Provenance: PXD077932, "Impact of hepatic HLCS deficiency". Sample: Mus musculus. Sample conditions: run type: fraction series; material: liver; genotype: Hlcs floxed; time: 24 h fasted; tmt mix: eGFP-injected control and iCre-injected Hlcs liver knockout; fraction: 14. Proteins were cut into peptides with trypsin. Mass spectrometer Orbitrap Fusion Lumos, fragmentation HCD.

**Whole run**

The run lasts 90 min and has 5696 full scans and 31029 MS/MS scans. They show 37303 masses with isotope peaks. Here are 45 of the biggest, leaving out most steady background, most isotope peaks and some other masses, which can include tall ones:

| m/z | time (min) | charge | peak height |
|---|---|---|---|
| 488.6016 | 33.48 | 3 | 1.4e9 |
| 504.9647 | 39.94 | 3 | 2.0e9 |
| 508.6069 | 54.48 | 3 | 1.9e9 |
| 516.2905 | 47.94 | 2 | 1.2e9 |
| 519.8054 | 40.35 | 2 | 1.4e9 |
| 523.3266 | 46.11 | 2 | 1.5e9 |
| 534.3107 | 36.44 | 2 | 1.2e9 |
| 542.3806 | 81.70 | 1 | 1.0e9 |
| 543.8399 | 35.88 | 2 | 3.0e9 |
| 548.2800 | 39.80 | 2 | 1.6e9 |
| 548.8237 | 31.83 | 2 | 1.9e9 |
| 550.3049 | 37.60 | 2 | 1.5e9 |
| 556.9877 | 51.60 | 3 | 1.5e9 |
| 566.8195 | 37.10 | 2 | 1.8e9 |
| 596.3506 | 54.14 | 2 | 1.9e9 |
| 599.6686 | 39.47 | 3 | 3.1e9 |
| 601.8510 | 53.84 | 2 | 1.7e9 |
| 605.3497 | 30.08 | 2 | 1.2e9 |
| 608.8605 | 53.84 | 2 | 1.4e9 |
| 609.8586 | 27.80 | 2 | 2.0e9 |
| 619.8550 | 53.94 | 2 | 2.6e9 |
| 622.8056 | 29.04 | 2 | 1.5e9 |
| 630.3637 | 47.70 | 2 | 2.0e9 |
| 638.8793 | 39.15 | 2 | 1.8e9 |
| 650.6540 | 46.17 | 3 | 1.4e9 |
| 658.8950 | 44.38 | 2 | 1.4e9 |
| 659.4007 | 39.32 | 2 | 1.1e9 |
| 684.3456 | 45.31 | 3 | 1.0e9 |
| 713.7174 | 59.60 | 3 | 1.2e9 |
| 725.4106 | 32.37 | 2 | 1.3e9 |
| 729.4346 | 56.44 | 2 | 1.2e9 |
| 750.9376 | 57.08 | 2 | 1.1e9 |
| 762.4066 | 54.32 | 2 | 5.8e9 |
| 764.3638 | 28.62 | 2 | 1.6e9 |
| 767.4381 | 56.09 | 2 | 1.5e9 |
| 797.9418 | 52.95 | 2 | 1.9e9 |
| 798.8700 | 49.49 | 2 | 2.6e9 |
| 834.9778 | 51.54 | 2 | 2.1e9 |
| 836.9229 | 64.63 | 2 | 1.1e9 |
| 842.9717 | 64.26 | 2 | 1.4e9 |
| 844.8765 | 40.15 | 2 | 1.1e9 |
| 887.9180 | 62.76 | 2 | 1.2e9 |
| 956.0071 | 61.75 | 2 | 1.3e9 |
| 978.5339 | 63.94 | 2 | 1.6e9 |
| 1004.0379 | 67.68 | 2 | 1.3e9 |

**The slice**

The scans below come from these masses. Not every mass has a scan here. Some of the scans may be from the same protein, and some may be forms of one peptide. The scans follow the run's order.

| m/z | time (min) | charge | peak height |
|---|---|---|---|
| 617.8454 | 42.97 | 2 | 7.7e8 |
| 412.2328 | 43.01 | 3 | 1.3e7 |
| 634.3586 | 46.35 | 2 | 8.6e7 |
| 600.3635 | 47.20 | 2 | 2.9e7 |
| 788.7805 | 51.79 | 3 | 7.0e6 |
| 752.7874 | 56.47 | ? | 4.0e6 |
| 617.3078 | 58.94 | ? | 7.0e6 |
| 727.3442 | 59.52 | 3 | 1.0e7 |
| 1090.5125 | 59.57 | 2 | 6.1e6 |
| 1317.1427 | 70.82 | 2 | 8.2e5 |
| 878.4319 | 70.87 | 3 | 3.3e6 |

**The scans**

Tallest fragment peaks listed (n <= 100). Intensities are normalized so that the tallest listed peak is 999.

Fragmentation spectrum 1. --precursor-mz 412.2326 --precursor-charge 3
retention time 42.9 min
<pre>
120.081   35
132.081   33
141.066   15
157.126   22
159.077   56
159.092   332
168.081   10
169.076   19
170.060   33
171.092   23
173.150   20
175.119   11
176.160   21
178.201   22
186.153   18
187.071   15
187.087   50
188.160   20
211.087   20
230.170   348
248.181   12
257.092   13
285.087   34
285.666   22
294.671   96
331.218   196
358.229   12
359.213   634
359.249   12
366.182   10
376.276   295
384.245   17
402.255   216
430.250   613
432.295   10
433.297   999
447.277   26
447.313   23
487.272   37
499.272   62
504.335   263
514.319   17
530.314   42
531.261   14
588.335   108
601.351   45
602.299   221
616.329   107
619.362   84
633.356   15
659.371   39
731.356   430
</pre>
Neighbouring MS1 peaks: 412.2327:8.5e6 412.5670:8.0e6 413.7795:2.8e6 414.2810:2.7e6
Top candidate: [TMT6plex]-EAWDAGK[TMT6plex] [0.99]
Protein: Acetyl-CoA acetyltransferase, mitochondrial (Acat1, Q8QZT1)
Annotated peaks: 433.297 [y2], 359.213 [b1], 430.250 [b2], 731.356 [b4], 230.170 [tag ion], 159.092 [imm. W], 376.276 [y1], 504.335 [y3], 402.255 [a2], 331.218 [a1], 588.335 [a3], 616.329 [b3], 619.362 [y4], 159.077 [int. DA-CO], 601.351 [y4-H2O], 187.071 [int. DA], 359.249 [y1-NH3]

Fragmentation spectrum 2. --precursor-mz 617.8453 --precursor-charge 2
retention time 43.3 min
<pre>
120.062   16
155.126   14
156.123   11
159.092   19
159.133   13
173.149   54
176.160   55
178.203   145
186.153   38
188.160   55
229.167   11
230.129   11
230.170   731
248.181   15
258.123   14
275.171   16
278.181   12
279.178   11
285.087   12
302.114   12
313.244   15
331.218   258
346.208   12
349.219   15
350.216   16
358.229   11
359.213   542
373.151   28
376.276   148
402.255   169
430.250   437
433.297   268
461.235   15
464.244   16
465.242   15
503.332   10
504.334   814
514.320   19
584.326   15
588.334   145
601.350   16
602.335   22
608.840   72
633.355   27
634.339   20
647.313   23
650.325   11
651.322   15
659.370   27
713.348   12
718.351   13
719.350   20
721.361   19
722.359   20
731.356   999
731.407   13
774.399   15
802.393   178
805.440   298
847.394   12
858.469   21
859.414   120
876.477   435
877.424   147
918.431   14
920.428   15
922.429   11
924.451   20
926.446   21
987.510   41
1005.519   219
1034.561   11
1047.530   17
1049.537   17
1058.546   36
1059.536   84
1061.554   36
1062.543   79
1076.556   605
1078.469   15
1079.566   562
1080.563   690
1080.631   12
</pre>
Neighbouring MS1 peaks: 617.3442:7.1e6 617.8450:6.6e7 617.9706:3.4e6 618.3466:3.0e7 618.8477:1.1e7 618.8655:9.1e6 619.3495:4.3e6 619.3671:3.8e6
Same neutral mass as scan 1, at another charge and at about the same time. Recurring here: that scan's b1, b2, b4, y1, y2 and y3.
Top candidate: [TMT6plex]-EAWDAGK[TMT6plex] [0.95]
Protein: Acetyl-CoA acetyltransferase, mitochondrial (Acat1, Q8QZT1)
Annotated peaks: 731.356 [b4], 504.334 [y3], 230.170 [tag ion], 359.213 [b1], 430.250 [b2], 876.477 [y6], 805.440 [y5], 433.297 [y2], 331.218 [a1], 802.393 [b5], 402.255 [a2], 376.276 [y1], 588.334 [a3], 859.414 [b6], 608.840 [p-H2O^2], 373.151 [int. AWD], 602.335 [y4-NH3], 858.469 [y6-H2O], 159.092 [imm. W], 601.350 [y4-H2O], 774.399 [a5], 258.123 [int. AW], 302.114 [int. WD], 713.348 [b4-H2O], 230.129 [int. AW-CO]

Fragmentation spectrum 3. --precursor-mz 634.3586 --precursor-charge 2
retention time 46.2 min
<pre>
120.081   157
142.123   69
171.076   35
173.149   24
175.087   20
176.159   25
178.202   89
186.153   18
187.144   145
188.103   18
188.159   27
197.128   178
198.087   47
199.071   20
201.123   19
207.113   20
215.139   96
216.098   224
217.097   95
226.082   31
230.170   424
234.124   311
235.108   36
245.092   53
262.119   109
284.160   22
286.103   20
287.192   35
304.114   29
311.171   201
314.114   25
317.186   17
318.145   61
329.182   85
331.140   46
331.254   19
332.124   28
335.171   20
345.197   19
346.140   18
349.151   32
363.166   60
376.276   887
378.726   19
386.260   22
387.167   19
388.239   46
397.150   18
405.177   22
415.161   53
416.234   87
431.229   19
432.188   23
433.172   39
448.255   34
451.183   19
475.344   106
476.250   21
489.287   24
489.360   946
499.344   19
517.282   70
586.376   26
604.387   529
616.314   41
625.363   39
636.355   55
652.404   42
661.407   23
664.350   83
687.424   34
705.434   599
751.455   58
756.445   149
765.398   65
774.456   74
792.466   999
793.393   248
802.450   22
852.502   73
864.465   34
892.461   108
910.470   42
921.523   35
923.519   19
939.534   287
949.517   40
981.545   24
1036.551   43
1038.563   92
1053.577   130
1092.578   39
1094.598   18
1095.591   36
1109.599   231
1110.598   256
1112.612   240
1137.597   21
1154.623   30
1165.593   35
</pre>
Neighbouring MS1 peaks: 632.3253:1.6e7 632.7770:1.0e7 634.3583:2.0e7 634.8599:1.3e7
Top candidate: ITNFSTDIK[TMT6plex] [0.99]
Protein: Plastin-2 (Lcp1, Q61233)
Annotated peaks: 792.466 [y5], 489.360 [y2], 376.276 [y1], 705.434 [y4], 604.387 [y3], 230.170 [tag ion], 234.124 [int. NF-CO], 939.534 [y6], 216.098 [int. TN], 311.171 [b3-H2O], 197.128 [b2-H2O], 120.081 [imm. F], 187.144 [a2], 1053.577 [y7], 262.119 [int. NF], 215.139 [b2], 217.097 [int. FS-H2O], 329.182 [b3], 774.456 [y5-H2O], 363.166 [int. TNF], 198.087 [int. TN-H2O], 331.140 [int. NFS-H2O], 1036.551 [y7-NH3], 235.108 [int. FS], 921.523 [y6-H2O], 448.255 [a4], 687.424 [y4-H2O], 349.151 [int. NFS], 1154.623 [y8], 304.114 [int. STD], 586.376 [y3-H2O], 1137.597 [y8-NH3], 476.250 [b4], 286.103 [int. STD-H2O], 207.113 [int. FS-CO], 451.183 [int. FSTD], 188.103 [int. TN-CO]

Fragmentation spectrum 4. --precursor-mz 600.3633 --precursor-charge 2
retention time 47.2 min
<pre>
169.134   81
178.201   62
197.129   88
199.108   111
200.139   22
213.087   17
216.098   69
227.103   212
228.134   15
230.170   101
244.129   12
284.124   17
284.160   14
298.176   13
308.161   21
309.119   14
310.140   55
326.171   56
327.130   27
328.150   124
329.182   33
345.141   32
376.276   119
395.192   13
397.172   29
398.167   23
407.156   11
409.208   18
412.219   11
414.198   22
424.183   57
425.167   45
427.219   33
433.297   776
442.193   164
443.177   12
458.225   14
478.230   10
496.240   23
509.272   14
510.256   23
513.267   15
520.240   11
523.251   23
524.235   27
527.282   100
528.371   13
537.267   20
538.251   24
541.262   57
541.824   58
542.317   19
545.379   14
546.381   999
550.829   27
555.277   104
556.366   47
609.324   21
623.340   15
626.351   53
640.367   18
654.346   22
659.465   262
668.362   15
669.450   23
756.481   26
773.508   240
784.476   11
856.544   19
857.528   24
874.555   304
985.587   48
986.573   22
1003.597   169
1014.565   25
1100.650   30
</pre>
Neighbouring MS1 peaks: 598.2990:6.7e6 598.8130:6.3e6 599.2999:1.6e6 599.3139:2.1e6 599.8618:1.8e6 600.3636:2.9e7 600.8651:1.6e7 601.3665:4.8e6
Top candidate: VPETNILGK[TMT6plex] [0.99]
Protein: Short/branched chain specific acyl-CoA dehydrogenase, mitochondrial (Acadsb, Q9DBL1)
Annotated peaks: 546.381 [y3], 433.297 [y2], 874.555 [y6], 659.465 [y4], 773.508 [y5], 227.103 [int. PE], 1003.597 [y7], 442.193 [int. PETN], 328.150 [int. PET], 376.276 [y1], 199.108 [int. PE-CO], 555.277 [int. PETNI], 230.170 [tag ion], 197.129 [b2], 169.134 [a2], 216.098 [int. TN], 541.824 [y8-H2O^2], 541.262 [b5], 326.171 [b3], 310.140 [int. PET-H2O], 626.351 [a6], 985.587 [y7-H2O], 427.219 [b4], 329.182 [int. TNI], 345.141 [int. ETN], 1100.650 [y8], 524.235 [b5-NH3], 327.130 [int. ETN-H2O], 550.829 [y8^2], 756.481 [y5-NH3], 857.528 [y6-NH3], 523.251 [b5-H2O], 654.346 [b6], 200.139 [int. NI-CO], 986.573 [y7-NH3], 308.161 [b3-H2O], 856.544 [y6-H2O], 542.317 [y8-NH3^2], 409.208 [b4-H2O], 513.267 [a5], 668.362 [int. PETNIL], 228.134 [int. NI], 458.225 [int. ETNI], 298.176 [a3], 528.371 [y3-H2O]

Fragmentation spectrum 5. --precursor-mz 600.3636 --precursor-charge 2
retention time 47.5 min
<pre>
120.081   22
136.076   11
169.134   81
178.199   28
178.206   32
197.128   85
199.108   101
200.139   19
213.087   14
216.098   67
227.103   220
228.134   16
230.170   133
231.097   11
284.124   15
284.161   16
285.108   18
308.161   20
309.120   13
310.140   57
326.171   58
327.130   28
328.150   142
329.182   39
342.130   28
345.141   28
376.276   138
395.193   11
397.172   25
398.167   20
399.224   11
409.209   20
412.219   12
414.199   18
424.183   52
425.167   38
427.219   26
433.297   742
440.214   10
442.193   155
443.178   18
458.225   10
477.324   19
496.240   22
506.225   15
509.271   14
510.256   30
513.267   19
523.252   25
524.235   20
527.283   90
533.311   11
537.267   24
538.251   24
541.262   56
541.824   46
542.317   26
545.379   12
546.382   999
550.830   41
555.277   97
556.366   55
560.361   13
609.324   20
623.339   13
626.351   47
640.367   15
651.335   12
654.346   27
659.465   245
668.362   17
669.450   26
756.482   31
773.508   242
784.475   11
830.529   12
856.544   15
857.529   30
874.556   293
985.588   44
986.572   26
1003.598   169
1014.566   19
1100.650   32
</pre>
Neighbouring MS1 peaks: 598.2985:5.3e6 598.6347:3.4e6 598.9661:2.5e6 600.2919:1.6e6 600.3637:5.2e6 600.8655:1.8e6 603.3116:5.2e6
Same precursor as scan 4 and at about the same time. Shared peaks include that scan's y2, y3, y4, y5, y6, y7, y8 and y8^2.
Top candidate: VPETNILGK[TMT6plex] [0.99]
Protein: Short/branched chain specific acyl-CoA dehydrogenase, mitochondrial (Acadsb, Q9DBL1)
Annotated peaks: 546.382 [y3], 433.297 [y2], 874.556 [y6], 659.465 [y4], 773.508 [y5], 227.103 [int. PE], 1003.598 [y7], 442.193 [int. PETN], 328.150 [int. PET], 376.276 [y1], 230.170 [tag ion], 199.108 [int. PE-CO], 555.277 [int. PETNI], 197.128 [b2], 169.134 [a2], 216.098 [int. TN], 326.171 [b3], 310.140 [int. PET-H2O], 541.262 [b5], 626.351 [a6], 541.824 [y8-H2O^2], 985.588 [y7-H2O], 550.830 [y8^2], 329.182 [int. TNI], 1100.650 [y8], 756.482 [y5-NH3], 857.529 [y6-NH3], 327.130 [int. ETN-H2O], 345.141 [int. ETN], 654.346 [b6], 986.572 [y7-NH3], 427.219 [b4], 542.317 [y8-NH3^2], 523.252 [b5-H2O], 524.235 [b5-NH3], 409.209 [b4-H2O], 308.161 [b3-H2O], 200.139 [int. NI-CO], 513.267 [a5], 668.362 [int. PETNIL], 228.134 [int. NI], 856.544 [y6-H2O], 213.087 [int. ET-H2O], 231.097 [int. ET], 399.224 [a4], 458.225 [int. ETNI]

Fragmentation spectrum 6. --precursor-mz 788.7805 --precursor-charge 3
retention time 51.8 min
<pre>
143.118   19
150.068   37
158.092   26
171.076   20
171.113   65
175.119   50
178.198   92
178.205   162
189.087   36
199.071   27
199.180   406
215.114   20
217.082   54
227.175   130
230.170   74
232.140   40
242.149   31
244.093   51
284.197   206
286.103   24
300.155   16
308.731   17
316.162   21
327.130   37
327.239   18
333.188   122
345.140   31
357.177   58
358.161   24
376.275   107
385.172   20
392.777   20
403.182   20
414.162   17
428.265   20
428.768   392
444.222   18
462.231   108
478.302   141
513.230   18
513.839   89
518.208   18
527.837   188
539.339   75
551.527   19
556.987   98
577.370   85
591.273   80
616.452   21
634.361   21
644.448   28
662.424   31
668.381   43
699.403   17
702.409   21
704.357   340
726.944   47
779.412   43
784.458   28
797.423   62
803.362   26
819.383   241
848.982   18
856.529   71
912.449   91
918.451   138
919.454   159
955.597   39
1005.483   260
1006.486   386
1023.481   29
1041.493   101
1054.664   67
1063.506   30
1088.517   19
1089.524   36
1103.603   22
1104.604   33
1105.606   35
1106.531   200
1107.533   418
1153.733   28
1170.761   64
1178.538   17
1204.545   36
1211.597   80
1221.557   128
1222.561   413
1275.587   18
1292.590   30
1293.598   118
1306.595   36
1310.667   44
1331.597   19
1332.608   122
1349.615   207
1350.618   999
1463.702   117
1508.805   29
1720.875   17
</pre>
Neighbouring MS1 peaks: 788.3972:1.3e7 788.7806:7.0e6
Top candidate: [TMT6plex]-GK[TMT6plex]PDVVVK[Acetyl]EDEEYK[TMT6plex] [0.90]
Protein: Acetyl-CoA acetyltransferase, mitochondrial (Acat1, Q8QZT1)
Annotated peaks: 428.768 [b4^2], 527.837 [b6^2], 478.302 [b5^2], 376.275 [y1], 1041.493 [y6], 912.449 [y5], 577.370 [b7^2], 1211.597 [y7], 539.339 [y2], 230.170 [tag ion], 856.529 [b4], 1054.664 [b6], 797.423 [y4], 726.944 [b9^2], 1310.667 [y8], 779.412 [y4-H2O], 668.381 [y3], 955.597 [b5], 662.424 [b8^2], 1508.805 [y10], 1023.481 [y6-H2O], 1153.733 [b7], 644.448 [b2], 784.458 [b10^2], 616.452 [a2], 143.118 [imm. K(ac)], 848.982 [b11^2], 1720.875 [y12]

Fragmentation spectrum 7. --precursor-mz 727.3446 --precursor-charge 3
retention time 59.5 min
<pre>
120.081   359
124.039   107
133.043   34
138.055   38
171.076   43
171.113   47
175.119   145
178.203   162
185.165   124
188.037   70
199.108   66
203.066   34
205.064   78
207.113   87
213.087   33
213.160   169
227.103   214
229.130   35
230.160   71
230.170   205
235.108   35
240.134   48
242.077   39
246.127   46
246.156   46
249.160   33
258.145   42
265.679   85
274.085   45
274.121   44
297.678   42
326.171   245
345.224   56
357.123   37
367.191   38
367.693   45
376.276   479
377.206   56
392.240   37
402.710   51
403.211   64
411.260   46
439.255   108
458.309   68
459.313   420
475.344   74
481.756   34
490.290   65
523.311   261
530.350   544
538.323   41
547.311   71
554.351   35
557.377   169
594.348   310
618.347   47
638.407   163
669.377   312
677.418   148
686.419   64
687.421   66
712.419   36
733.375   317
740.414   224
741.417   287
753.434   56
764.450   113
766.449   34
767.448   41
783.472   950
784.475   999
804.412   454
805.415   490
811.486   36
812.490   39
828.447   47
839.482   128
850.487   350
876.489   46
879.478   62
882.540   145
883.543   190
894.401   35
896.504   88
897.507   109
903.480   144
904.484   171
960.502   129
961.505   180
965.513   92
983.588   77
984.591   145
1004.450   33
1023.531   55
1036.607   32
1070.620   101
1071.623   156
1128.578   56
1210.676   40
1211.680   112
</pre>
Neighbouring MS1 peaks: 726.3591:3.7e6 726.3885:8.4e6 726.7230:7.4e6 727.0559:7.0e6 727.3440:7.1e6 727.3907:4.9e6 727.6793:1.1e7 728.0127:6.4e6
Top candidate: LGSFC[Carbamidomethyl]LSEAGAGSDSFAM[Oxidation]K[TMT6plex] [0.90]
Protein: Short/branched chain specific acyl-CoA dehydrogenase, mitochondrial (Acadsb, Q9DBL1)
Annotated peaks: 530.350 [y3-CH4SO], 376.276 [y1], 459.313 [y2-CH4SO], 120.081 [imm. F], 594.348 [y3], 741.417 [y4], 523.311 [y2], 230.170 [tag ion], 677.418 [y4-CH4SO], 764.450 [y5-CH4SO], 265.679 [y3-CH4SO^2], 879.478 [y6-CH4SO], 1023.531 [y8-CH4SO], 240.134 [b3-H2O], 171.113 [b2], 828.447 [y5], 297.678 [y3^2], 258.145 [b3], 894.401 [b8], 133.043 [imm. C(cam)], 1004.450 [b10-H2O]

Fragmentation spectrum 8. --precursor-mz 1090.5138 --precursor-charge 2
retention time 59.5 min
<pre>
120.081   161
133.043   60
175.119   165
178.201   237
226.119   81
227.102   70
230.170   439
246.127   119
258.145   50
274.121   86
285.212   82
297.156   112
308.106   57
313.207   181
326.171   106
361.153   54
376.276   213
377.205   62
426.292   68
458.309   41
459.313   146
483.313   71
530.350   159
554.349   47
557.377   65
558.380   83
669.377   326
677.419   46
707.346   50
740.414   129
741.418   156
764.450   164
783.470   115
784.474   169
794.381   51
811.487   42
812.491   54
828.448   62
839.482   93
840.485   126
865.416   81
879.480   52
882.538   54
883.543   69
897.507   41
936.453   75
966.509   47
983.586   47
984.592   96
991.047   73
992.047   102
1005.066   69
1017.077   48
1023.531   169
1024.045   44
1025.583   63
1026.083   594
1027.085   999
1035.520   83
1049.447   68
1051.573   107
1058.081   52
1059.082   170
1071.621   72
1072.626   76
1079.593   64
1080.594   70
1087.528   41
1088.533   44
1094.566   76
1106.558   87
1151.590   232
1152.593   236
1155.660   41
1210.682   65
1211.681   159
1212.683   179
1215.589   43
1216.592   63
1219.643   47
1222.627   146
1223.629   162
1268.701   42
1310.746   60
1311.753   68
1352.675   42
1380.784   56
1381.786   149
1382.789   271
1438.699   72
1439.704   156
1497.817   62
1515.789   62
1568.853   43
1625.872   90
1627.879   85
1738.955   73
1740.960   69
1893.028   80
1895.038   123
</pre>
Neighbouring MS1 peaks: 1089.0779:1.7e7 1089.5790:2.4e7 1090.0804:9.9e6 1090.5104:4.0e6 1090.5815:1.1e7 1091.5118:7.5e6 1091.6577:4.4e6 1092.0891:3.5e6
The same neutral mass as scan 7, in a different charge state and at about the same time. Recurring here: scan 7's b3, y1, y4 and y5.
Top candidate: LGSFC[Carbamidomethyl]LSEAGAGSDSFAM[Oxidation]K[TMT6plex] [0.80]
Protein: Short/branched chain specific acyl-CoA dehydrogenase, mitochondrial (Acadsb, Q9DBL1), if the peptide is right
Annotated peaks: 230.170 [tag ion], 1152.593 [y10-CH4SO+i], 1151.590 [y10-CH4SO], 376.276 [y1], 1023.531 [y8-CH4SO], 764.450 [y5-CH4SO], 1223.629 [y11-CH4SO+i], 120.081 [imm. F], 530.350 [y3-CH4SO], 741.418 [y4], 1222.627 [y11-CH4SO], 459.313 [y2-CH4SO], 1094.566 [y9-CH4SO], 1438.699 [y13-CH4SO], 1216.592 [y10+i], 828.448 [y5], 133.043 [imm. C(cam)], 879.480 [y6-CH4SO], 258.145 [b3], 966.509 [y7-CH4SO], 677.419 [y4-CH4SO], 1088.533 [y8+i], 1215.589 [y10], 1087.528 [y8]

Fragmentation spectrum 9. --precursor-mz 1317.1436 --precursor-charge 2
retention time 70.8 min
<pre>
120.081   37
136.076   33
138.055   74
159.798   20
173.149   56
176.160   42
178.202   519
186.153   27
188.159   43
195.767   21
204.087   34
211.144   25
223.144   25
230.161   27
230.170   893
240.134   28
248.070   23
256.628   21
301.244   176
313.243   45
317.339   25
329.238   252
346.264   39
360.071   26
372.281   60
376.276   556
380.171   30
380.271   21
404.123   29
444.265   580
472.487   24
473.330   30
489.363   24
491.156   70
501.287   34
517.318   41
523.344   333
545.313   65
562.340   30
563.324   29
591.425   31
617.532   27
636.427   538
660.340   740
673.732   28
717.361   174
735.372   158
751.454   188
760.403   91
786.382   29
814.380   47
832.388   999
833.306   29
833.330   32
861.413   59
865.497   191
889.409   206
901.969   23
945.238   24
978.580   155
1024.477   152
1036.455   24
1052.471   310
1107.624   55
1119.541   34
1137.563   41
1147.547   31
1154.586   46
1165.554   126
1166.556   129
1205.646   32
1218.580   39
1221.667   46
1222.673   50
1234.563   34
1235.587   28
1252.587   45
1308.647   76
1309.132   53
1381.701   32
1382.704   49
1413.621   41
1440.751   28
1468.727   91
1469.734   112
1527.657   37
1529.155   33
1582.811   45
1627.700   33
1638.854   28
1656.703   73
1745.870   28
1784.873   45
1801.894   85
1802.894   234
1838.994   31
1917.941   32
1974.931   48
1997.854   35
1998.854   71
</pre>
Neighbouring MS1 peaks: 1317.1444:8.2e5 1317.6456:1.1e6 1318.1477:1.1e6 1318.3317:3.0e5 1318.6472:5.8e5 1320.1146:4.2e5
Top candidate: [TMT6plex]-VDTDGN[Deamidated]GYISC[Carbamidomethyl]NELNDLFK[TMT6plex] [0.99]
Protein: Plastin-2 (Lcp1, Q61233)
Annotated peaks: 832.388 [b6], 230.170 [tag ion], 660.340 [b4], 444.265 [b2], 376.276 [y1], 636.427 [y3], 523.344 [y2], 1052.471 [b8], 329.238 [b1], 889.409 [b7], 865.497 [y5], 751.454 [y4], 301.244 [a1], 717.361 [b5], 978.580 [y6], 1024.477 [a8], 1166.556 [b9+i], 1165.554 [b9], 1469.734 [y10+i], 1468.727 [y10], 1801.894 [y13], 1998.854 [b16+i], 491.156 [int. SC[Carbamidomethyl]NE], 545.313 [b3], 861.413 [a7], 1107.624 [y7], 1222.673 [y8+i], 1382.704 [y9+i], 814.380 [b6-H2O], 1221.667 [y8], 1784.873 [y13-NH3], 1252.587 [b10], 1137.563 [a9], 517.318 [a3], 120.081 [imm. F], 1997.854 [b16], 136.076 [imm. Y], 1381.701 [y9], 1147.547 [b9-H2O], 404.123 [int. C[Carbamidomethyl]NE], 248.070 [int. SC[Carbamidomethyl]]

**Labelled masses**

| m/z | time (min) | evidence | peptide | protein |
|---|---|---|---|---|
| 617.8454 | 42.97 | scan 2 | [TMT6plex]-EAWDAGK[TMT6plex] | Acat1 |
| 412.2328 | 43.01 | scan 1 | [TMT6plex]-EAWDAGK[TMT6plex] | Acat1 |
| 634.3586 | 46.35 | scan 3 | ITNFSTDIK[TMT6plex] | Lcp1 |
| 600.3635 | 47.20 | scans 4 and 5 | VPETNILGK[TMT6plex] | Acadsb |
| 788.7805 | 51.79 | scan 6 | [TMT6plex]-GK[TMT6plex]PDVVVK[Acetyl]EDEEYK[TMT6plex] | Acat1 |
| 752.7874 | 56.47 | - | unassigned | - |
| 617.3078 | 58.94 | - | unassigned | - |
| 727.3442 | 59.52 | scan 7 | LGSFC[Carbamidomethyl]LSEAGAGSDSFAM[Oxidation]K[TMT6plex] | Acadsb |
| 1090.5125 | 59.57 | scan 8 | LGSFC[Carbamidomethyl]LSEAGAGSDSFAM[Oxidation]K[TMT6plex] (uncertain) | Acadsb, if the peptide is right |
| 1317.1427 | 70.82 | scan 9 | [TMT6plex]-VDTDGN[Deamidated]GYISC[Carbamidomethyl]NELNDLFK[TMT6plex] | Lcp1 |
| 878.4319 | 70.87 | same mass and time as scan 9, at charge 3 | [TMT6plex]-VDTDGN[Deamidated]GYISC[Carbamidomethyl]NELNDLFK[TMT6plex] | Lcp1 |

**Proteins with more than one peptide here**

- Scans 1, 2 and 6: 2 peptides of Acetyl-CoA acetyltransferase, mitochondrial (Acat1, Q8QZT1). These scans cover residues 221-227 and 241-254 of its 424 residues.
- Scans 3 and 9: 2 peptides of Plastin-2 (Lcp1, Q61233). These scans cover residues 21-39 and 286-294 of its 627 residues.
- Scans 4, 5 and 7: 2 peptides of Short/branched chain specific acyl-CoA dehydrogenase, mitochondrial (Acadsb, Q9DBL1). These scans cover residues 171-189 and 270-278 of its 432 residues. Scan 8 may belong here too.